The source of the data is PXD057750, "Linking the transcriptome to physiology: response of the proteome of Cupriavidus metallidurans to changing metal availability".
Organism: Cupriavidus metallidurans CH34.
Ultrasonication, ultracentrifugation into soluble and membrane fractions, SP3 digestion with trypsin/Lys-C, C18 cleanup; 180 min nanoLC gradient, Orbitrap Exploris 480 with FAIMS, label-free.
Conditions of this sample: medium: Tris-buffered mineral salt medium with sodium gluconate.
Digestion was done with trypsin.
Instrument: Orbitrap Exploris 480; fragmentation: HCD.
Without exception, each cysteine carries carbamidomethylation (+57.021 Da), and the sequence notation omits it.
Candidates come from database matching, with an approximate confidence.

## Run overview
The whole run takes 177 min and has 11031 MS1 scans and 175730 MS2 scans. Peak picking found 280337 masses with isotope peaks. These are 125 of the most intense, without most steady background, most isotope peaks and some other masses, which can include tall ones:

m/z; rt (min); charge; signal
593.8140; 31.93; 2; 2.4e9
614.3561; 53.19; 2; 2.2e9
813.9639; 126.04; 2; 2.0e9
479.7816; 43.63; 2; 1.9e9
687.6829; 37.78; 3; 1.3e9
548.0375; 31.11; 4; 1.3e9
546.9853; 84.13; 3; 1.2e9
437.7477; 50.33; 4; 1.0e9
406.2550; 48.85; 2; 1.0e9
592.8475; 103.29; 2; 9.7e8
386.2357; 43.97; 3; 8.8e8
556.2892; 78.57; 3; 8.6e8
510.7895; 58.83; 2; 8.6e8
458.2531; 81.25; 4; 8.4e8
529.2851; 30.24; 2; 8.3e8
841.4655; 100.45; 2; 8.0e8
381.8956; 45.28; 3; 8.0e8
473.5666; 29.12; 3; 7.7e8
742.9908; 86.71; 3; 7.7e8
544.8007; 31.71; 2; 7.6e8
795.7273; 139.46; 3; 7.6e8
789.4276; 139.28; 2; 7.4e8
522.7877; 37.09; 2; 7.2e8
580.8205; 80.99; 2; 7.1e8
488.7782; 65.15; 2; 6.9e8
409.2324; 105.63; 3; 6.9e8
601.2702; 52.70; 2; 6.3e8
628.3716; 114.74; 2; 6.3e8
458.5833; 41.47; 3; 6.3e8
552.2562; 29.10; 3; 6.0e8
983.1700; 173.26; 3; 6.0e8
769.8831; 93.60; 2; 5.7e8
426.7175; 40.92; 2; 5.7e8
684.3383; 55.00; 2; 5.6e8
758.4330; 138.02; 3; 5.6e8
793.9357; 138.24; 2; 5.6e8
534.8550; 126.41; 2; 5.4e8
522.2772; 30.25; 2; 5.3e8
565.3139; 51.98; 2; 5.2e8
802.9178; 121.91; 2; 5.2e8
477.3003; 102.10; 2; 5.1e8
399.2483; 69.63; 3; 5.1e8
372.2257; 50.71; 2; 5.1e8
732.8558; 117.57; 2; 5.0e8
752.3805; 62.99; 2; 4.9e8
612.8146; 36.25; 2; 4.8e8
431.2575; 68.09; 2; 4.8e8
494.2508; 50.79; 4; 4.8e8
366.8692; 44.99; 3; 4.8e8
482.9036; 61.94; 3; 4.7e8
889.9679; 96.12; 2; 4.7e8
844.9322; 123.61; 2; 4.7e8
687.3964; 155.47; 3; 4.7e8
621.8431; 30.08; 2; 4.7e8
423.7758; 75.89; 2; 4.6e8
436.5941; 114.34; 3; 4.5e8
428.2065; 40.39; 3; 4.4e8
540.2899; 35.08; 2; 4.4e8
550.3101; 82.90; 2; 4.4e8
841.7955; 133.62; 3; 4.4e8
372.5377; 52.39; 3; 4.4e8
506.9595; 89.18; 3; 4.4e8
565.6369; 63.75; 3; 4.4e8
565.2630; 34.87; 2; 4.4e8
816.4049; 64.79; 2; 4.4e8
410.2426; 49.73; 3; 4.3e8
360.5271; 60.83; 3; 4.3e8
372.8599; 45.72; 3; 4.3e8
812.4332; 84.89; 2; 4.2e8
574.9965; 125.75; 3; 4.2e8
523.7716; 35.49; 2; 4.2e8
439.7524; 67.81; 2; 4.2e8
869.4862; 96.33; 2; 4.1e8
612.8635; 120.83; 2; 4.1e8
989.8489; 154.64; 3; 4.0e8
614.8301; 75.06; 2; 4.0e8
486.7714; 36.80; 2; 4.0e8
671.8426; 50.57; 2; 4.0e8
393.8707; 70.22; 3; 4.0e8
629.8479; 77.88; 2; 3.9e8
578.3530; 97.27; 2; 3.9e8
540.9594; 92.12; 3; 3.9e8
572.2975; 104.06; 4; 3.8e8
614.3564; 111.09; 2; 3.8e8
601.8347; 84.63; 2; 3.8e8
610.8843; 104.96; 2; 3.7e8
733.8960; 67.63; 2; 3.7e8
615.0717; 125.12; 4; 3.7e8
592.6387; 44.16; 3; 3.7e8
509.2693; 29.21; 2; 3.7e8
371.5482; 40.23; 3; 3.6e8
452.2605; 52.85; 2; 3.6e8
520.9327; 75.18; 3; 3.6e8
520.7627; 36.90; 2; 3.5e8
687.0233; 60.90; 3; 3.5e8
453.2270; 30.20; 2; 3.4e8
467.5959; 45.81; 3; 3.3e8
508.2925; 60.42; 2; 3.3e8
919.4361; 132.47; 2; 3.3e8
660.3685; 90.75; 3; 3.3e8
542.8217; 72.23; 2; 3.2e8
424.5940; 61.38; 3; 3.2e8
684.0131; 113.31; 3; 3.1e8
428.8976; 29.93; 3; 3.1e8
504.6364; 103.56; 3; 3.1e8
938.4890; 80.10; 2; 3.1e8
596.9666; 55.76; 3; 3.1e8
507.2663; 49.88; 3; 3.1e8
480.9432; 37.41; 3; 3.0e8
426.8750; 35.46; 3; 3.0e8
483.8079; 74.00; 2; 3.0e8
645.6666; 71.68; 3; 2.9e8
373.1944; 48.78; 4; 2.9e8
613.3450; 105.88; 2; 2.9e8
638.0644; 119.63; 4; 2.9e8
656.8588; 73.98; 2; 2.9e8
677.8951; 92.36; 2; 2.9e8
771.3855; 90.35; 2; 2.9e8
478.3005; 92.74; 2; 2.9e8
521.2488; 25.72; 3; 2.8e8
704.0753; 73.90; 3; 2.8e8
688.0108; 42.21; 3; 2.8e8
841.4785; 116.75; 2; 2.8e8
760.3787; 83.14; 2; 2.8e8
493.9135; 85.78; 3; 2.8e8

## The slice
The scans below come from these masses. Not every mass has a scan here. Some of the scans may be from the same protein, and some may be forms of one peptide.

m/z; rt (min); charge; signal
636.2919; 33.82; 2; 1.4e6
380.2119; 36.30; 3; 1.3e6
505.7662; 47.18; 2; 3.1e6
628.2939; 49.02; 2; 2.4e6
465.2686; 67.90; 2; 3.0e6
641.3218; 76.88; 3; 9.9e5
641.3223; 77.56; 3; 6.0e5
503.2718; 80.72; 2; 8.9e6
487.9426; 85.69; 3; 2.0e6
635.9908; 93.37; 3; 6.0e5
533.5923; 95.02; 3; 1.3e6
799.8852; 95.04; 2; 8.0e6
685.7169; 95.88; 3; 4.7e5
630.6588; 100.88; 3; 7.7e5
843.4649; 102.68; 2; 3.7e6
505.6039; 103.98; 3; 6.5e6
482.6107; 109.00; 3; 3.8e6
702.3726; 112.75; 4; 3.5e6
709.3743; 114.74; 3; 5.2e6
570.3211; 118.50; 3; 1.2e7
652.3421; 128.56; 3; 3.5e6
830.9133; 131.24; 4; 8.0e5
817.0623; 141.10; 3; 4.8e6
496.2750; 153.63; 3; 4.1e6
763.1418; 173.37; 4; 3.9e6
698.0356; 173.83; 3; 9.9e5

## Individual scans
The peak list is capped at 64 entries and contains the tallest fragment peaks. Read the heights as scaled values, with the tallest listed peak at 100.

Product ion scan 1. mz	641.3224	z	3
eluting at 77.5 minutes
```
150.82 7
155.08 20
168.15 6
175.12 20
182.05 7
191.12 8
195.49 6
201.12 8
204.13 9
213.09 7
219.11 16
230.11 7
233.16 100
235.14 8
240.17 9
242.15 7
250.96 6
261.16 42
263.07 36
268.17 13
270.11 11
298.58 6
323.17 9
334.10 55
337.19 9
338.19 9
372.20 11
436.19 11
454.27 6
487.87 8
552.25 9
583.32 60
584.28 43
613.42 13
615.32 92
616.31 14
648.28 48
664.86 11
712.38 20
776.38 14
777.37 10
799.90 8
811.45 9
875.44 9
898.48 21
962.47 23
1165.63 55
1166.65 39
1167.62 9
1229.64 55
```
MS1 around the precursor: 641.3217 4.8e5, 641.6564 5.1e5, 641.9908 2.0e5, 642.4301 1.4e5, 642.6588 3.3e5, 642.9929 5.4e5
First choice: IFADM[+15.9949]VPGISVKPDNM[+15.9949]R
Chance of being right: 0.99
From: Argininosuccinate lyase (argH, Q1LJQ2)
Fragment annotation:
- a2, 233.16
- y11^2, 615.32
- y11-64^2, 583.32
- y11, 1229.64
- y11-64, 1165.63
- y5, 648.28
- b2, 261.16
- int DM[+15.9949], 263.07
- y8, 962.47
- y8-64, 898.48
- y6-64, 712.38
- y1, 175.12
- int PG, 155.08
- int FA, 219.11
- y6, 776.38
- int PGI, 268.17
- y12^2, 664.86
- y3, 436.19
- y7, 875.44
- y7-64, 811.45
- int IS, 201.12
- int FA-28, 191.12
- int PD, 213.09
- int PGISV, 454.27

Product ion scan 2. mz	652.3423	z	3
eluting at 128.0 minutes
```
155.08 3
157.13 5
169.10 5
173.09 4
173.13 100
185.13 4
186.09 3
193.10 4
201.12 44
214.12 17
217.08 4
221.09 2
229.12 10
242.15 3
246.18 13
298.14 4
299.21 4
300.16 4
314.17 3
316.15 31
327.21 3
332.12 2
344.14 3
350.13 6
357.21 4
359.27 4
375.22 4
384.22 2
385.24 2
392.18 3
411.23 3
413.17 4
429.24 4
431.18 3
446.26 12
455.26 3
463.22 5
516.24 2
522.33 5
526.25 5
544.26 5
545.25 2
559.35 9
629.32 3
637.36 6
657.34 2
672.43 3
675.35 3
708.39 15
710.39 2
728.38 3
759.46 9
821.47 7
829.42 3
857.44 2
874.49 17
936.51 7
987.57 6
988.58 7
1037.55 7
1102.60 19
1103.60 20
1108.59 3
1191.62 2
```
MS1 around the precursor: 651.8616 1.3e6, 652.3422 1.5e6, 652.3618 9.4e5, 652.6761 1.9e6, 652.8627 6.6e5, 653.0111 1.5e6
First choice: AAALQGYATATDLADYLVK
Chance of being right: 0.99
From: Argininosuccinate lyase (argH, Q1LJQ2)
Fragment annotation:
- b3, 214.12
- y6, 708.39
- y2, 246.18
- y7, 821.47
- y8, 936.51
- y9, 1037.55
- int ADY, 350.13
- y5, 637.36
- y4, 522.33
- int LADY, 463.22
- a4, 299.21
- int DLA, 300.16
- y3, 359.27
- b7, 675.35
- b4, 327.21
- int DYL, 392.18
- b8-18, 728.38
- y10, 1108.59
- b9-18, 829.42
- b5, 455.26
- y11-18, 1191.62
- b7-18, 657.34
Likely also present: SLDLDSIIAEVK, 2+, precursor 651.86. Ions: b2 201.12, b3 316.15, y3 375.22, b4 429.24, y4 446.26, b5 544.26, y5 559.35, y6 672.43, y7 759.46, y8 874.49, y9 987.57, y10 1102.60

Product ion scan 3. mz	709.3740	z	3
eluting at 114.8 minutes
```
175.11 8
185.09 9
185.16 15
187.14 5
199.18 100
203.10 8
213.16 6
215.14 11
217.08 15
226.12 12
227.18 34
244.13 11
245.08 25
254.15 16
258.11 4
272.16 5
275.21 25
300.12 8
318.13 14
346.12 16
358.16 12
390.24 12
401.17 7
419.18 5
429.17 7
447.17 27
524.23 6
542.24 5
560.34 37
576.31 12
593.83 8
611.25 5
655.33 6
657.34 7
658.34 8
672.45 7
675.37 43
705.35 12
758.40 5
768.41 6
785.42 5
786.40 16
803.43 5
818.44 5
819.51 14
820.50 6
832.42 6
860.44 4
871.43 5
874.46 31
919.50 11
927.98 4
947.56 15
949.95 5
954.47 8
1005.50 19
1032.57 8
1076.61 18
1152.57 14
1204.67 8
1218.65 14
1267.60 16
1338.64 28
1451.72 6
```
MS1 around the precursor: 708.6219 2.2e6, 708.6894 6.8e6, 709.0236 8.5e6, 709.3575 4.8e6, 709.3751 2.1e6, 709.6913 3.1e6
First choice: ASLIGDDVHSVLTLEGSVASR
Chance of being right: 0.90
From: Argininosuccinate lyase (argH, Q1LJQ2)
Fragment annotation:
- b3-18, 254.15
- y12, 1218.65
- y7, 705.35
- y6, 576.31
- y9, 919.50
- y10, 1032.57
- b3, 272.16
- y17^2, 871.43
- y15^2, 785.42
- y8, 818.44
- y18^2, 927.98

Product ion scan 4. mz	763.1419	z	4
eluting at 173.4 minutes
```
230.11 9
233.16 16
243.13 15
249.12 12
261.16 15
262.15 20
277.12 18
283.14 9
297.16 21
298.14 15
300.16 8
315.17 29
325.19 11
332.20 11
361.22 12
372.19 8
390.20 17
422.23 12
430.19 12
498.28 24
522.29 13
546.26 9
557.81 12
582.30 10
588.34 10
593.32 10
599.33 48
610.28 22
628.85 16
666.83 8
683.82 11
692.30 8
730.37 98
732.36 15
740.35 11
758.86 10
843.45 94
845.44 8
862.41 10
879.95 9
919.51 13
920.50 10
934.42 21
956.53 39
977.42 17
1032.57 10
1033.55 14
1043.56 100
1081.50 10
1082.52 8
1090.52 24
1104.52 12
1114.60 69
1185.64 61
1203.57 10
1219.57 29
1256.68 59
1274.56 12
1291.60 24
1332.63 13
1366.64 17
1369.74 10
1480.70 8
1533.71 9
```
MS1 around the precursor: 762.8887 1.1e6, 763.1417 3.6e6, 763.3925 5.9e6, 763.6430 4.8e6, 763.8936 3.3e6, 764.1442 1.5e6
First choice: NSLDAVSDRDFAIEFLAAASLIMTHVSR
Chance of being right: 0.99
From: Argininosuccinate lyase (argH, Q1LJQ2)
Fragment annotation:
- y9, 1043.56
- y6, 730.37
- y7, 843.45
- y10, 1114.60
- y11, 1185.64
- y12, 1256.68
- y5, 599.33
- y8, 956.53
- b3, 315.17
- b12, 1291.60
- y4, 498.28
- b3-18, 297.16
- y2, 262.15
- int EF, 277.12
- int IEF, 390.20
- int FL-28, 233.16
- y12^2, 628.85
- b3-17, 298.14
- int IE, 243.13
- int FL, 261.16
- y9^2, 522.29
- y3, 361.22
- y7^2, 422.23
- b4, 430.19
- b12-17, 1274.56
- y10^2, 557.81
- int EF-28, 249.12
- int FAI, 332.20
- y11^2, 593.32
- b14, 1533.71
- int AAS, 230.11
- int IEF-18, 372.19
- int LDA, 300.16

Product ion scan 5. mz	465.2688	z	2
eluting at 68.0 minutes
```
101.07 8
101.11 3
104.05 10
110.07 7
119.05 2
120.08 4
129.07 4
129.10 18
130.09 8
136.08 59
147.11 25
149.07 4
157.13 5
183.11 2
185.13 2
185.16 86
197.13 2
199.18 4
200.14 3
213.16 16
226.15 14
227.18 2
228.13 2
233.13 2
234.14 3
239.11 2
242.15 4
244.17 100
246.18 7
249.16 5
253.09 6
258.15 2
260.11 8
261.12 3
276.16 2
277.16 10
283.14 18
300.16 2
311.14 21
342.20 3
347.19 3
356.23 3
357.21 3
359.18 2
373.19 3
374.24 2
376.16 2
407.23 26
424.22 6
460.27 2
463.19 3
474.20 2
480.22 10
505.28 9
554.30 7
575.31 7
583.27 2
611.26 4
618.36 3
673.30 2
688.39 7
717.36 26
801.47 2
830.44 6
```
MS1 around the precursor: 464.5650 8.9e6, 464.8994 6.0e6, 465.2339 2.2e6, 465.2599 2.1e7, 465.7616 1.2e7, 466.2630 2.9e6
First choice: GALLDLAEK
Chance of being right: 0.90
From: Argininosuccinate lyase (argH, Q1LJQ2)
Fragment annotation:
- y1, 147.11
- y1-18, 129.10
- a2, 101.07
- y1-17, 130.09
- y6, 688.39
- y5, 575.31
- b3, 242.15
- b2, 129.07
- y3, 347.19
- immonium K, 101.11
- y7, 801.47
- y2-18, 258.15
- y4, 460.27
- y2, 276.16
Likely also present: NIHDMYLMQVK, 3+, precursor 464.57. Ions: b2 228.13, y2 246.18, y3 374.24, b4 480.22, y4 505.28, b5 611.26, y5 618.36

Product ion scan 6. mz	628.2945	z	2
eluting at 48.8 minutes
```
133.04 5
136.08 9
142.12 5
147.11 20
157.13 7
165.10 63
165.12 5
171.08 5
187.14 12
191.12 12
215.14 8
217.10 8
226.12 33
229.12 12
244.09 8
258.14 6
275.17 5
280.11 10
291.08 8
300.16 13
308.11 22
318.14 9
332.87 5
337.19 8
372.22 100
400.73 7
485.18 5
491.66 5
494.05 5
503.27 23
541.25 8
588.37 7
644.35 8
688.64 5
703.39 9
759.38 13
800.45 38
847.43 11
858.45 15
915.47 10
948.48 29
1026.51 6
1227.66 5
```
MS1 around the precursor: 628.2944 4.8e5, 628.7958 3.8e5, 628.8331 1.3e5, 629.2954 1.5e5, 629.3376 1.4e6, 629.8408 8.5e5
First choice: FCTGSSIMPQK
Chance of being right: 0.99
From: Argininosuccinate lyase (argH, Q1LJQ2)
Fragment annotation:
- y3, 372.22
- y9, 948.48
- y4, 503.27
- b2, 308.11
- y1, 147.11
- y8, 847.43
- a2, 280.11
- y2-17, 258.14
- y2, 275.17
- immonium C(cam), 133.04

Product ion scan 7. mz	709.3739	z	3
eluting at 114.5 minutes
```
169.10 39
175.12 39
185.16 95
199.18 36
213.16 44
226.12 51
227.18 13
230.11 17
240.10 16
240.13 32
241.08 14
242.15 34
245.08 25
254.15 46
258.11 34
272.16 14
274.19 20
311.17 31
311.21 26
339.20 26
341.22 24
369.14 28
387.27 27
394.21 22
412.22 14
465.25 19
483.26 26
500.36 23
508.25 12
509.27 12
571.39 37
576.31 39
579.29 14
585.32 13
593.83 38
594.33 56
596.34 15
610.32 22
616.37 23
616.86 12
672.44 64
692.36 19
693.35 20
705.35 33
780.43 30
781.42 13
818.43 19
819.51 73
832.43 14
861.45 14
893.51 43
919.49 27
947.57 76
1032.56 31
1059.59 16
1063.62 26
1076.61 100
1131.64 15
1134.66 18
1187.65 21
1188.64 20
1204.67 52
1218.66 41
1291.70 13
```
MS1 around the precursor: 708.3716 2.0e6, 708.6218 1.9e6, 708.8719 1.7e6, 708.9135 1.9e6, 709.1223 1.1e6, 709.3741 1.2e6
The same precursor as scan 3 and at about the same time. Recurring here: that scan's b3, y6, y7, y8, y9, y10 and y12.
First choice: ASLIGDDVHSVLTLEGSVASR
Chance of being right: 0.90
From: Argininosuccinate lyase (argH, Q1LJQ2)
Fragment annotation:
- b3-18, 254.15
- y12, 1218.66
- y1, 175.12
- y6, 576.31
- y7, 705.35
- y10, 1032.56
- y9, 919.49
- y8, 818.43
- y11, 1131.64
- b3, 272.16
Likely also present: VLQEQFTALLVR, 2+, precursor 708.91. Ions: b2 213.16, y2 274.19, y4 500.36, y5 571.39, y6 672.44, y7 819.51, y8 947.57, y9 1076.61, y10 1204.67

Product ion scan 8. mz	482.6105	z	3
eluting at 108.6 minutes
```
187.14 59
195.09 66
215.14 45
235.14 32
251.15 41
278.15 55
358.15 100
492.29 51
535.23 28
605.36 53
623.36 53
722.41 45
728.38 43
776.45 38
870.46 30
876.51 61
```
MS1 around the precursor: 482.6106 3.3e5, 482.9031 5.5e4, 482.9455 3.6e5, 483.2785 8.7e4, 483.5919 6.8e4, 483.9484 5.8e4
First choice: VYGHLTGLLTLMK
Chance of being right: 0.90
From: Argininosuccinate lyase (argH, Q1LJQ2)
Fragment annotation:
- int YGH, 358.15
- y8, 876.51
- y2, 278.15
- y5, 605.36
- y4, 492.29
- b7, 728.38
- a2, 235.14

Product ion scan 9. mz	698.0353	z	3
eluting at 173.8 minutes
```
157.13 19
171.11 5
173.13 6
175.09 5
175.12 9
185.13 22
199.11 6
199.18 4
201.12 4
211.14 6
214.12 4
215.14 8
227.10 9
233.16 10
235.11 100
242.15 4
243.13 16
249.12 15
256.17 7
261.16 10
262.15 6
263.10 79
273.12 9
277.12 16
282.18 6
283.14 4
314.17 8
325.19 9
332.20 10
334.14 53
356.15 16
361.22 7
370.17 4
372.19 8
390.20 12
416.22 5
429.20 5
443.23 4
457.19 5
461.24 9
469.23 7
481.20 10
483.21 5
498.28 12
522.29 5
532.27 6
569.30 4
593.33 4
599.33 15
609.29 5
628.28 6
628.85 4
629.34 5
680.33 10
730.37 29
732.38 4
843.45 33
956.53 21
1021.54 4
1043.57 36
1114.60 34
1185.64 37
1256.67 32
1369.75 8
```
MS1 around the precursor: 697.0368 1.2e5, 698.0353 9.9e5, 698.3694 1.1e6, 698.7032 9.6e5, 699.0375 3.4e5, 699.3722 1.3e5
Against scan 4, the neutral mass is about 957.45 Da lighter. Recurring here: that scan's y8, y9, y9^2, y10, y11, y11^2, y12 and y12^2. Moved by the same mass: scan 4's b12 to 334.14 (b3 here).
First choice: DFAIEFLAAASLIMTHVSR
Chance of being right: 0.99
From: Argininosuccinate lyase (argH, Q1LJQ2)
Fragment annotation:
- a2, 235.11
- b2, 263.10
- b3, 334.14
- y11, 1185.64
- y9, 1043.57
- y10, 1114.60
- y7, 843.45
- y12, 1256.67
- y6, 730.37
- int AI, 185.13
- y8, 956.53
- int AI-28, 157.13
- int IE, 243.13
- int EF, 277.12
- y5, 599.33
- int EF-28, 249.12
- int IEF, 390.20
- y4, 498.28
- int FL, 261.16
- int FAI, 332.20
- int FL-28, 233.16
- y1, 175.12
- int FAIE, 461.24
- y13, 1369.75
- int IEF-18, 372.19
- int AIE, 314.17
- int IE-28, 215.14
- int LAA, 256.17
- y3, 361.22
- int SL-28, 173.13
- y2, 262.15
- y9^2, 522.29
- y12^2, 628.85
- y11^2, 593.33
- int SL, 201.12
- int AAA, 214.12

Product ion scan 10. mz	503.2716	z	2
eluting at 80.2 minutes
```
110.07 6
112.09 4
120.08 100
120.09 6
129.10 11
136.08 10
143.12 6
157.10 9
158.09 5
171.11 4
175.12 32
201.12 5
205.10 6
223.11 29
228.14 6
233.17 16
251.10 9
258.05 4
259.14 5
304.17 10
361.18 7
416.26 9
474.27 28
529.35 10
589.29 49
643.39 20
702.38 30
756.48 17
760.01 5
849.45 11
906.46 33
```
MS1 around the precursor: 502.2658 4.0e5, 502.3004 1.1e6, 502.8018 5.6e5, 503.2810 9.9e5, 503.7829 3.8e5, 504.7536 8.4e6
First choice: VGFIDIADR
Chance of being right: 0.99
From: Argininosuccinate lyase (argH, Q1LJQ2)
Fragment annotation:
- immonium F, 120.08
- y5, 589.29
- y8, 906.46
- y1, 175.12
- y6, 702.38
- y4, 474.27
- y7, 849.45
- a2, 129.10
- b3, 304.17
- b2, 157.10
- y3, 361.18
- int GF, 205.10
- y1-17, 158.09
- immonium R-17, 112.09

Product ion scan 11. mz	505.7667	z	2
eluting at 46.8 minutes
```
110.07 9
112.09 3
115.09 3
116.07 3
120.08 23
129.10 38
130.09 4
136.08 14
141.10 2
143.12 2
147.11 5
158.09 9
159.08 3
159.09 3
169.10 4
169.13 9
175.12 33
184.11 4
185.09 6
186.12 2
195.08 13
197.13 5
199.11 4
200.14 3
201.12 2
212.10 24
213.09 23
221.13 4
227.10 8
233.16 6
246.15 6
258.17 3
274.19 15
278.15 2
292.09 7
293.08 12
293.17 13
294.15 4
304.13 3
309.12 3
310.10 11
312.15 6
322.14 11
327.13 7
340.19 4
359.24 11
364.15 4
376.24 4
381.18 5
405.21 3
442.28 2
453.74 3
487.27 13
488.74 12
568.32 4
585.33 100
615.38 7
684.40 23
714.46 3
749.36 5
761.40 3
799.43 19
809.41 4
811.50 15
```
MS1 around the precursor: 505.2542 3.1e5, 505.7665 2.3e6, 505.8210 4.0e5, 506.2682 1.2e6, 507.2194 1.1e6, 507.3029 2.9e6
First choice: NPDVPELAR
Chance of being right: 0.99
From: Argininosuccinate lyase (argH, Q1LJQ2)
Fragment annotation:
- y5, 585.33
- y1, 175.12
- b2, 212.10
- int PD, 213.09
- y6, 684.40
- y7, 799.43
- b2-17, 195.08
- y5^2, 293.17
- y3, 359.24
- b3-17, 310.10
- int VP-28, 169.13
- y1-17, 158.09
- int PE, 227.10
- b3, 327.13
- int PD-28, 185.09
- int PDV, 312.15
- y2, 246.15
- int VP, 197.13
- a2, 184.11
- int PE-28, 199.11
- int PEL, 340.19
- b3-18, 309.12
- immonium R-17, 112.09

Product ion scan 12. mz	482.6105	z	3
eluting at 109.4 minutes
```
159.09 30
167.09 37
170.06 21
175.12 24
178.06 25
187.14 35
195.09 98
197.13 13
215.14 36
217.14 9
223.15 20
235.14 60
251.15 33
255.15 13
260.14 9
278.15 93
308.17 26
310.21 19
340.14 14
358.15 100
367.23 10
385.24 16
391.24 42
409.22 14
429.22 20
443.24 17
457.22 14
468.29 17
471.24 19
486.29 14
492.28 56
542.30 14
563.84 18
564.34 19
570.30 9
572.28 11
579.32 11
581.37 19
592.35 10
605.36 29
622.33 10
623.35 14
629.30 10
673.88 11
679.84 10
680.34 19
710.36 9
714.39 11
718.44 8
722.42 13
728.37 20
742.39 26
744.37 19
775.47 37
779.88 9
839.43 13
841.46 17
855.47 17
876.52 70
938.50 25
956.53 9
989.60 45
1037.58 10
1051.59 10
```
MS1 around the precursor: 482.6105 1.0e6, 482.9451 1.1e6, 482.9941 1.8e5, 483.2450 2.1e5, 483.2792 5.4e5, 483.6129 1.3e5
The same precursor as scan 8. Shared peaks include that scan's b7, y2, y4, y5 and y8.
First choice: VYGHLTGLLTLMK
Chance of being right: 0.99
From: Argininosuccinate lyase (argH, Q1LJQ2)
Fragment annotation:
- int YGH, 358.15
- y2, 278.15
- y8, 876.52
- a2, 235.14
- y4, 492.28
- y9, 989.60
- y3, 391.24
- y7, 775.47
- y5, 605.36
- int GHL, 308.17
- a4, 429.22
- b7, 728.37
- y10^2 iso1, 564.34
- int YGHL, 471.24
- y10^2, 563.84
- b8, 841.46
- int LTGL, 385.24
- b4, 457.22
- int GHLT, 409.22
- a5, 542.30
- y12^2, 673.88
- y11^2, 592.35
- b10-18, 1037.58
- b5, 570.30
- y2-18, 260.14
- b7-18, 710.36

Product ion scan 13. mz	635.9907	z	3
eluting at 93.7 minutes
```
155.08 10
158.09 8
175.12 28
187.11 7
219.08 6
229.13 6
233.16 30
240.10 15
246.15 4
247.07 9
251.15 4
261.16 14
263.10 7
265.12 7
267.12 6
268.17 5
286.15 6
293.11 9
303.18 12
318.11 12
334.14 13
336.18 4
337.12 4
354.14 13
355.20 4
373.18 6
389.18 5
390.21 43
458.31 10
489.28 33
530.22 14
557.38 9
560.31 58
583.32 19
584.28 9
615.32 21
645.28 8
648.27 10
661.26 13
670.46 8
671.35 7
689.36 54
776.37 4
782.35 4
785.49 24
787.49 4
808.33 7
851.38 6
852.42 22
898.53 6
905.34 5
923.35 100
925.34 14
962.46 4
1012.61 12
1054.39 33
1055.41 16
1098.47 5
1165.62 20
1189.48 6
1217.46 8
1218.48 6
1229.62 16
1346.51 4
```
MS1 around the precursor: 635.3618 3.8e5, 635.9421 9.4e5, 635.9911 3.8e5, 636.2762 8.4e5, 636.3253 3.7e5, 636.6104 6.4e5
Against scan 1, this peptide measures about 16.00 Da lighter. Recurring here: that scan's b2, y1, y5, y6, y8, y11 and y11^2.
First choice: IFADMVPGISVKPDNM[+15.9949]R
Chance of being right: 0.90
From: Argininosuccinate lyase (argH, Q1LJQ2)
Fragment annotation:
- a2, 233.16
- y1, 175.12
- y11^2, 615.32
- y11-64, 1165.62
- y11-64^2, 583.32
- y11, 1229.62
- b2, 261.16
- y5, 648.27
- y5-64, 584.28
- y1-17, 158.09
- y8, 962.46
- y6, 776.37
Likely also present: EREDMFDMYEAVSGAR, 3+, precursor 635.94. Ions: y2 246.15, b2 286.15, y3 303.18, y4 390.21, y5 489.28, b4 530.22, y6 560.31, y7 689.36, b6 808.33, y8 852.42, b7 923.35, b8 1054.39, b9 1217.46

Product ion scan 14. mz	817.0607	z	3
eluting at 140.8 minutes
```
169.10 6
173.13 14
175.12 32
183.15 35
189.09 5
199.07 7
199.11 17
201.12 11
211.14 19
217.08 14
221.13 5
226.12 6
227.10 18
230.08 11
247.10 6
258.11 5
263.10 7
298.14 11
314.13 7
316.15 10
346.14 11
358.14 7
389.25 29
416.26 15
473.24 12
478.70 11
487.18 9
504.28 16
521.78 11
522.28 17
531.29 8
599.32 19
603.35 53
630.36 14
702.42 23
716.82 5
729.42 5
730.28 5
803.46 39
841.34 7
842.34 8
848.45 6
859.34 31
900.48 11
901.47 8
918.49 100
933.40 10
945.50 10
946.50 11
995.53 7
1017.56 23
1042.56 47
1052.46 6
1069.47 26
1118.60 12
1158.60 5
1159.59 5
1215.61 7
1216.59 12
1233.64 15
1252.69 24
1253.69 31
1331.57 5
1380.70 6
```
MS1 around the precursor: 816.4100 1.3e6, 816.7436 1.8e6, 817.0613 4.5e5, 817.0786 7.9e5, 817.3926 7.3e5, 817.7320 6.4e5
First choice: DNQEDKEPLFDTVDTVVDTLR
Chance of being right: 0.99
From: Argininosuccinate lyase (argH, Q1LJQ2)
Fragment annotation:
- y8, 918.49
- y5, 603.35
- y7, 803.46
- int PL-28, 183.15
- y1, 175.12
- b7, 859.34
- y3, 389.25
- b9, 1069.47
- y6, 702.42
- y9, 1017.56
- int PL, 211.14
- int EP, 227.10
- int EP-28, 199.11
- y4, 504.28
- y11, 1233.64
- int DT, 217.08
- int TV-28, 173.13
- int PLFD, 473.24
- y10, 1118.60
- y11-17, 1216.59
- int TV, 201.12
- b8^2, 478.70
- b2, 230.08
- y8-18, 900.48
- int DTV-18, 298.14
- int DTV, 316.15
- b4, 487.18
- y8-17, 901.47
- int FD, 263.10
- b7-18, 841.34
- y11-18, 1215.61
- int DT-18, 199.07
- b3, 358.14
- y12, 1380.70
- b9-17, 1052.46
- int QE, 258.11
- b11, 1331.57
- int DT-28, 189.09
- b12^2, 716.82

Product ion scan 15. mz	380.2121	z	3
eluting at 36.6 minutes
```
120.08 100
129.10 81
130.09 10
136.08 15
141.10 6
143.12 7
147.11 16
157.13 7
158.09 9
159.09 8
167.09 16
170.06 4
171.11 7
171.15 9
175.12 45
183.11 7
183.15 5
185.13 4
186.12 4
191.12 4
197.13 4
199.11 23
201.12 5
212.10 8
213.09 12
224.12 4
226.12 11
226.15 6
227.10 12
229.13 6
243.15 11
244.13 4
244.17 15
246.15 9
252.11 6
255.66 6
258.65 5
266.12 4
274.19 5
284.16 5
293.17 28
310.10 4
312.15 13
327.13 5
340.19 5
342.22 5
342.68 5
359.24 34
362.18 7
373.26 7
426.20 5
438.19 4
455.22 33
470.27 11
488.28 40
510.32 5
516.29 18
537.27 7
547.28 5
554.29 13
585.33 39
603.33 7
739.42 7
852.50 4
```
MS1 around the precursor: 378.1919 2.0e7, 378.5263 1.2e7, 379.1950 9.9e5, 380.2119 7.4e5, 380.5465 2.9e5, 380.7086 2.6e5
Compared with scan 11, the neutral mass is about 128.10 Da heavier. Shared peaks include scan 11's y1, y2, y3, y5 and y5^2. Moved by the same mass: that scan's b3 to 455.22 (b4 here).
First choice: KNPDVPELAR
Chance of being right: 0.99
From: Argininosuccinate lyase (argH, Q1LJQ2)
Fragment annotation:
- y1, 175.12
- y4, 488.28
- y5, 585.33
- y3, 359.24
- b4, 455.22
- y5^2, 293.17
- b5, 554.29
- int PDV, 312.15
- y4-18, 470.27
- b2, 243.15
- b2-17, 226.12
- y1-17, 158.09
- y2, 246.15
- b5-17, 537.27
- y2-17, 229.13
- int NPD, 327.13
- y3-17, 342.22
- y5-18^2, 284.16
- int NPDV, 426.20

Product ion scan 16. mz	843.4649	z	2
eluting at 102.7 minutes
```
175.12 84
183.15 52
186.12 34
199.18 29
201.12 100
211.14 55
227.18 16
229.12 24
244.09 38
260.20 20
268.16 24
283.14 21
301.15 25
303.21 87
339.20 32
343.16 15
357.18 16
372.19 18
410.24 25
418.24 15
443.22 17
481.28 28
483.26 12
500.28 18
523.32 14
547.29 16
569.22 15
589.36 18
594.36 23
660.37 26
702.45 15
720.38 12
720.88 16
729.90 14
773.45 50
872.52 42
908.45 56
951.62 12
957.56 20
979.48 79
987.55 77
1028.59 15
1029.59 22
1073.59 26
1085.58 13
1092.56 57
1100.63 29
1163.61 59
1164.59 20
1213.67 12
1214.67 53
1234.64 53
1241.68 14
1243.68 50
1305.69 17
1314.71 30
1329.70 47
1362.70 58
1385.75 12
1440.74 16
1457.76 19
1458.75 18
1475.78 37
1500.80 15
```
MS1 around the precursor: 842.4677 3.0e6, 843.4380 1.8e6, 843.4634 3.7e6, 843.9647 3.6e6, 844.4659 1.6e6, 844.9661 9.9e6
First choice: LPLGAAALAGTSYPIDR
Chance of being right: 0.99
From: Argininosuccinate lyase (argH, Q1LJQ2)
Fragment annotation:
- y1, 175.12
- y9, 979.48
- y11, 1163.61
- y14, 1362.70
- y10, 1092.56
- y8, 908.45
- b2, 211.14
- y12, 1234.64
- a2, 183.15
- y15, 1475.78
- int PLGA, 339.20
- int PLGAAA, 481.28
- int PLGAA, 410.24
- int PLG, 268.16
- b7, 594.36
- y15-18, 1457.76
- y15-17, 1458.75
- y4, 500.28
- y13, 1305.69
- y4-17, 483.26

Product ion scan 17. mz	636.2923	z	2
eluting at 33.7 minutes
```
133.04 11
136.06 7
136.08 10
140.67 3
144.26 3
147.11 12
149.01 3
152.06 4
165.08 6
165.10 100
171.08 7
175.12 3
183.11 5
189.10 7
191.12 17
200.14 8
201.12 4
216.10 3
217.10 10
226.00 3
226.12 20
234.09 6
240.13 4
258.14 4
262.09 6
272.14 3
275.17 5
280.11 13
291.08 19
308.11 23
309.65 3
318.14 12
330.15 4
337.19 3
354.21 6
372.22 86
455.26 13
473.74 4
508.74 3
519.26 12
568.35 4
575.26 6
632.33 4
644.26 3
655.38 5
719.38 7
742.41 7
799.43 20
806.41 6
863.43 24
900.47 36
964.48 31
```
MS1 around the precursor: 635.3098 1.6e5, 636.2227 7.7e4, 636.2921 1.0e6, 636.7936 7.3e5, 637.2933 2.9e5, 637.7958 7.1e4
Relative to scan 6, the neutral mass is about 16.00 Da heavier. Shared peaks include scan 6's b2, y1, y2 and y3. Shifted by that mass: that scan's y4 to 519.26, y8 to 863.43, y9 to 964.48.
First choice: FCTGSSIM[+15.9949]PQK
Chance of being right: 0.99
From: Argininosuccinate lyase (argH, Q1LJQ2)
Fragment annotation:
- y3, 372.22
- y9-64, 900.47
- y9, 964.48
- y8, 863.43
- b2, 308.11
- y8-64, 799.43
- y4-64, 455.26
- a2, 280.11
- y4, 519.26
- y1, 147.11
- immonium C(cam), 133.04
- y6, 719.38
- y7-64, 742.41
- y7, 806.41
- y3-18, 354.21
- y2, 275.17
- y6-64, 655.38
- y5-64, 568.35
- y9-18^2, 473.74
- y2-17, 258.14

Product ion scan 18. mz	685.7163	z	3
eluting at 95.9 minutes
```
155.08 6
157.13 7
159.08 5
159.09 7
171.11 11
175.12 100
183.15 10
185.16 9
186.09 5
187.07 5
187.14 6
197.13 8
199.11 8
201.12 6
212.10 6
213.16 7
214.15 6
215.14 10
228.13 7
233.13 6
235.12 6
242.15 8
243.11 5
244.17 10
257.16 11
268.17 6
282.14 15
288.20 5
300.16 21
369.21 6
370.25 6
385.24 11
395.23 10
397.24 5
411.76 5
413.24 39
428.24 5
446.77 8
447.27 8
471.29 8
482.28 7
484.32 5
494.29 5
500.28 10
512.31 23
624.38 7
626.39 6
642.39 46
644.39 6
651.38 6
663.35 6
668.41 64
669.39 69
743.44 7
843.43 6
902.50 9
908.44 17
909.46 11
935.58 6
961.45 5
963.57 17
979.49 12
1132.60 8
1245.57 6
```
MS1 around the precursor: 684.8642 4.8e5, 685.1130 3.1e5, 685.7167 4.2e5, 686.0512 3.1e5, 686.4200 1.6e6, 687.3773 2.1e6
Compared with scan 16, the neutral mass is about 369.21 Da heavier. Shared peaks include that scan's y1, y4, y8 and y9. Moved by the same mass: scan 16's b7 to 963.57 (b10 here).
First choice: VNRLPLGAAALAGTSYPIDR
Chance of being right: 0.90
From: Argininosuccinate lyase (argH, Q1LJQ2)
Fragment annotation:
- y1, 175.12
- b10, 963.57
- y8, 908.44
- y9, 979.49
- y4, 500.28
- b9^2 iso1, 447.27
- int LGA, 242.15
- b9^2, 446.77
- b10^2, 482.28
- y5, 663.35
- a10, 935.58
- int PLG, 268.17

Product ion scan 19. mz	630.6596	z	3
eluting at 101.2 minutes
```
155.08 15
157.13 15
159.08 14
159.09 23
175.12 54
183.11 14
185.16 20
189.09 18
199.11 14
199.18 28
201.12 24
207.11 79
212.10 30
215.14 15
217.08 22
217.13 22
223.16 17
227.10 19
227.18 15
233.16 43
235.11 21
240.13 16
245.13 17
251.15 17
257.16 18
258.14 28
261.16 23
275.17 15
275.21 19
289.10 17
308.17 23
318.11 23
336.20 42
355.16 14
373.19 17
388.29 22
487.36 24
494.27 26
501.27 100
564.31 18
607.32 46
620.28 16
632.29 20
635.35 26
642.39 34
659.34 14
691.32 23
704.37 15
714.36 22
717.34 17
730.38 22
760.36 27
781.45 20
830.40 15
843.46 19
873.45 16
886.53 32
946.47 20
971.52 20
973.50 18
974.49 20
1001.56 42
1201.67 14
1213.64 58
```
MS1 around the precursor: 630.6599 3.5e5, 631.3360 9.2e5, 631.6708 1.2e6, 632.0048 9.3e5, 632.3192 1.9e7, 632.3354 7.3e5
Against scan 13, the neutral mass is about 15.99 Da lighter. Recurring here: scan 13's b2 and y1. Shifted by that mass, divided by the ion's charge: scan 13's y5 to 632.29, y8 to 946.47, y11 to 1213.64, y11^2 to 607.32.
First choice: IFADMVPGISVKPDNMR
Chance of being right: 0.90
From: Argininosuccinate lyase (argH, Q1LJQ2)
Fragment annotation:
- y11, 1213.64
- y1, 175.12
- y11^2, 607.32
- a2, 233.16
- b2, 261.16
- y8, 946.47
- y5, 632.29

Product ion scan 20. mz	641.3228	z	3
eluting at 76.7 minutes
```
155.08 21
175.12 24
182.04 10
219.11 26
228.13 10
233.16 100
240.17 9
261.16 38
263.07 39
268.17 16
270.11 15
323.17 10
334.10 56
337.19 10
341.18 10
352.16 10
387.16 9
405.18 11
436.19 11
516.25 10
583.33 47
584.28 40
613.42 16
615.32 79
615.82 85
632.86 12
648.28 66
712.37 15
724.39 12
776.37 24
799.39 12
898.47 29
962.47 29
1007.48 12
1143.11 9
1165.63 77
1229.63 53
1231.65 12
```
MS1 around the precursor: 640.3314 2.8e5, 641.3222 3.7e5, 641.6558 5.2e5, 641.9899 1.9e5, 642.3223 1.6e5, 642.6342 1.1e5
Same precursor as scan 1. The peaks in common include that scan's b2, y1, y3, y5, y6, y8, y11 and y11^2.
First choice: IFADM[+15.9949]VPGISVKPDNM[+15.9949]R
Chance of being right: 0.90
From: Argininosuccinate lyase (argH, Q1LJQ2)
Fragment annotation:
- a2, 233.16
- y11^2 iso1, 615.82
- y11^2, 615.32
- y11-64, 1165.63
- y5, 648.28
- y11, 1229.63
- b2, 261.16
- y8, 962.47
- y8-64, 898.47
- y6, 776.37
- y1, 175.12
- int PGI, 268.17
- y6-64, 712.37
- y3, 436.19
- int KPD, 341.18

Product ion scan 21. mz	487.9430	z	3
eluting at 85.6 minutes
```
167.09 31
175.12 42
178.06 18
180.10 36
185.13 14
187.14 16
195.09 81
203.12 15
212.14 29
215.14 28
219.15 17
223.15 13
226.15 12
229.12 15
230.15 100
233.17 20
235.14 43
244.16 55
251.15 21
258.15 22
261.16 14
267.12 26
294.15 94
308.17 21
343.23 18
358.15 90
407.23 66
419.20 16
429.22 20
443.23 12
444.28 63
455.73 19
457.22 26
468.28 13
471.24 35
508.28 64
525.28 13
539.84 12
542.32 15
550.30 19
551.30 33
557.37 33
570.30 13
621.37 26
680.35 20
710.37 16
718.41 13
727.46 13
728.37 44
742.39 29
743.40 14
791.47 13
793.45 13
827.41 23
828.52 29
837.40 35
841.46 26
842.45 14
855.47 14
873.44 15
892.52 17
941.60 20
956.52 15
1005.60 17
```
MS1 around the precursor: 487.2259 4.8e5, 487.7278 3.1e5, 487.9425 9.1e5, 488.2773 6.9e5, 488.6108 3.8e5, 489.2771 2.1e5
Relative to scan 8, the neutral mass is about 16.00 Da heavier. Recurring here: scan 8's b7. Moved by the same mass: that scan's y2 to 294.15, y4 to 508.28, y5 to 621.37, y8 to 892.52.
First choice: VYGHLTGLLTLM[+15.9949]K
Chance of being right: 0.99
From: Argininosuccinate lyase (argH, Q1LJQ2)
Fragment annotation:
- y2-64, 230.15
- y2, 294.15
- int YGH, 358.15
- y3, 407.23
- y4, 508.28
- y4-64, 444.28
- b7, 728.37
- a2, 235.14
- int YGHL, 471.24
- y5-64, 557.37
- y8-64, 828.52
- y5, 621.37
- b8, 841.46
- b4, 457.22
- int GHL, 308.17
- a4, 429.22
- y9-64, 941.60
- y3-64, 343.23
- y8, 892.52
- y9, 1005.60
- b7-18, 710.37
- b4^2, 229.12
- y7, 791.47
- b5, 570.30

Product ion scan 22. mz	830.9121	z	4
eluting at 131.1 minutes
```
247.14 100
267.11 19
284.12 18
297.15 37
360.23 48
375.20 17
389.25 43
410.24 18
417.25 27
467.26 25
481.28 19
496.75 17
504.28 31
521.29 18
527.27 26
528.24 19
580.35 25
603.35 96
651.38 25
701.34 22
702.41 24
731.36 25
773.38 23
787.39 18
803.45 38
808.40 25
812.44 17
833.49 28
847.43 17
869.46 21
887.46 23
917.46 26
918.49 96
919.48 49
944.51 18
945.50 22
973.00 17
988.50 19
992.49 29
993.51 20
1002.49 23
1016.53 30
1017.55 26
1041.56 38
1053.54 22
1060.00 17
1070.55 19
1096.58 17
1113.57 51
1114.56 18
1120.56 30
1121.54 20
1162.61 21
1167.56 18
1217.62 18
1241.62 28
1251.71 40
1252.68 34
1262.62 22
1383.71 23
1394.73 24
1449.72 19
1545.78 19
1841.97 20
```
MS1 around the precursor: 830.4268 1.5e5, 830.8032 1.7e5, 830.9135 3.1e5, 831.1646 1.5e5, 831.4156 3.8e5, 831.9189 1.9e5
Relative to scan 14, the neutral mass is about 871.46 Da heavier. Recurring here: scan 14's y3, y4, y5, y6, y7, y8 and y9.
First choice: GQPLAYNKDNQEDKEPLFDTVDTVVDTLR
Chance of being right: 0.90
From: Argininosuccinate lyase (argH, Q1LJQ2)
Fragment annotation:
- y5, 603.35
- y8, 918.49
- y3, 389.25
- y7, 803.45
- y4, 504.28
- y9, 1017.55
- b5, 467.26
- y6, 702.41
- y20^2, 1167.56
- int QPLA, 410.24
- y17-18^2, 973.00

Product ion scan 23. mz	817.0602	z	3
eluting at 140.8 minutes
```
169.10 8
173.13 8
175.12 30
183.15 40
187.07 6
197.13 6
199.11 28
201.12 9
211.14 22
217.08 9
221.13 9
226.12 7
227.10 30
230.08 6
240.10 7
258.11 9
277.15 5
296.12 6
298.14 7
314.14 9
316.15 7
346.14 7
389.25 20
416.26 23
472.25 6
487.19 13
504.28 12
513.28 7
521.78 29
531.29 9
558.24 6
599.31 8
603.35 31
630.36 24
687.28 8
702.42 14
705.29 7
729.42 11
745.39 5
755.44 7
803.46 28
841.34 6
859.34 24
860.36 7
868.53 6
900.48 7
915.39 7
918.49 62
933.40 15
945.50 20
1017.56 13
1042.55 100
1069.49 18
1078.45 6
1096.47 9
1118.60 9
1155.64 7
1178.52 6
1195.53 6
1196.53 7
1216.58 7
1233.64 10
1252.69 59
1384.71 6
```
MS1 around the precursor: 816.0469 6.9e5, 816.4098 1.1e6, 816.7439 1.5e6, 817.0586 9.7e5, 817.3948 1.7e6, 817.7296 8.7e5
The same precursor as scan 14 and at about the same time. The peaks in common include that scan's y4, y5, y6, y7, y8, y9, y10 and y11.
First choice: DNQEDKEPLFDTVDTVVDTLR
Chance of being right: 0.99
From: Argininosuccinate lyase (argH, Q1LJQ2)
Fragment annotation:
- y8, 918.49
- y5, 603.35
- y1, 175.12
- y7, 803.46
- b7, 859.34
- y3, 389.25
- b9, 1069.49
- y6, 702.42
- y9, 1017.56
- y4, 504.28
- y11, 1233.64
- y10, 1118.60
- y8-18, 900.48
- int DTV-18, 298.14
- int DTV, 316.15
- b2, 230.08
- b7-18, 841.34

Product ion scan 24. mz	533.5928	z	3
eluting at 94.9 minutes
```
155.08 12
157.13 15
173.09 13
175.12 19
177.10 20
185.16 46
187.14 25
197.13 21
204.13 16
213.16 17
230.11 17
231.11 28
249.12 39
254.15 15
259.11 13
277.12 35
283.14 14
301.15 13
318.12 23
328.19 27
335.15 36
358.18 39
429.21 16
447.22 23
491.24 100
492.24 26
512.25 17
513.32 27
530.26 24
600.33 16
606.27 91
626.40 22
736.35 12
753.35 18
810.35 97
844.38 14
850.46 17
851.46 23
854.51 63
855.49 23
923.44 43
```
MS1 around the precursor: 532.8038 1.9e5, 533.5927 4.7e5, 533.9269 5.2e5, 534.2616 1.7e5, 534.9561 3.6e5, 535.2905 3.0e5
First choice: EFVATQLGFDGVCR
Chance of being right: 0.99
From: Argininosuccinate lyase (argH, Q1LJQ2)
Fragment annotation:
- y4, 491.24
- y7, 810.35
- y5, 606.27
- y8, 923.44
- b3-18, 358.18
- a2, 249.12
- y2, 335.15
- b2, 277.12
- b5-18, 530.26
- y2-17, 318.12
- b4, 447.22
- y1, 175.12
- int TQ, 230.11
- b4-18, 429.21
- int ATQ-18, 283.14
- int ATQ, 301.15
- int AT, 173.09
- b2-18, 259.11
- int AT-18, 155.08

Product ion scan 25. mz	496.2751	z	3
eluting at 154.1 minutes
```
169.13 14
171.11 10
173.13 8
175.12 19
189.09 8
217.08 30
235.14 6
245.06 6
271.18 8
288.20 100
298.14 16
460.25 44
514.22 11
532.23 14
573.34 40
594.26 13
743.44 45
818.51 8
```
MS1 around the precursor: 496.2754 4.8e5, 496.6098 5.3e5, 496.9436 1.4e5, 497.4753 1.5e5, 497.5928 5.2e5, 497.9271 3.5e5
First choice: SEIDSIVGLLGDLR
Chance of being right: 0.99
From: Argininosuccinate lyase (argH, Q1LJQ2)
Fragment annotation:
- y2, 288.20
- y7, 743.44
- y4, 460.25
- y5, 573.34
- b2, 217.08
- y1, 175.12
- b5, 532.23
- b5-18, 514.22
- int GL, 171.11
- a2, 189.09
- y2-17, 271.18

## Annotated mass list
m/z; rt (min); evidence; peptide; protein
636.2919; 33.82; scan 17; FCTGSSIM[+15.9949]PQK; argH
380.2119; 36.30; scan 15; KNPDVPELAR; argH
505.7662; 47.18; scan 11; NPDVPELAR; argH
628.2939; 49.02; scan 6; FCTGSSIMPQK; argH
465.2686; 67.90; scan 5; GALLDLAEK; argH
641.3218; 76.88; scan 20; IFADM[+15.9949]VPGISVKPDNM[+15.9949]R; argH
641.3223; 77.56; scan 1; IFADM[+15.9949]VPGISVKPDNM[+15.9949]R; argH
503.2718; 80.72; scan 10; VGFIDIADR; argH
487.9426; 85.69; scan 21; VYGHLTGLLTLM[+15.9949]K; argH
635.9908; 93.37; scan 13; IFADMVPGISVKPDNM[+15.9949]R; argH
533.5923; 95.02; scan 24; EFVATQLGFDGVCR; argH
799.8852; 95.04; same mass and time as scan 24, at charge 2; EFVATQLGFDGVCR; argH
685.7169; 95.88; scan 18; VNRLPLGAAALAGTSYPIDR; argH
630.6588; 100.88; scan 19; IFADMVPGISVKPDNMR; argH
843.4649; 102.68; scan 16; LPLGAAALAGTSYPIDR; argH
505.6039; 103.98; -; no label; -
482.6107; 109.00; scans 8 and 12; VYGHLTGLLTLMK; argH
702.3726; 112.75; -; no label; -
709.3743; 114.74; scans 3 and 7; ASLIGDDVHSVLTLEGSVASR; argH
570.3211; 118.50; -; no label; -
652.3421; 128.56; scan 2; AAALQGYATATDLADYLVK; argH
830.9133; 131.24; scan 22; GQPLAYNKDNQEDKEPLFDTVDTVVDTLR; argH
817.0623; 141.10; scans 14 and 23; DNQEDKEPLFDTVDTVVDTLR; argH
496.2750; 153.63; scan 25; SEIDSIVGLLGDLR; argH
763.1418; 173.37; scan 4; NSLDAVSDRDFAIEFLAAASLIMTHVSR; argH
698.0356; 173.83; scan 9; DFAIEFLAAASLIMTHVSR; argH

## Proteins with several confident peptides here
- Scans 1, 2, 3, 4, 5, 6, 7, 8, 9, 10, 11, 12, 13, 14, 15, 16, 17, 18, 19, 20, 21, 22, 23, 24 and 25: 17 peptides of Argininosuccinate lyase (argH, Q1LJQ2). These scans cover residues 130-152, 197-258, 271-300, 306-383 and 427-447 of its 469 residues.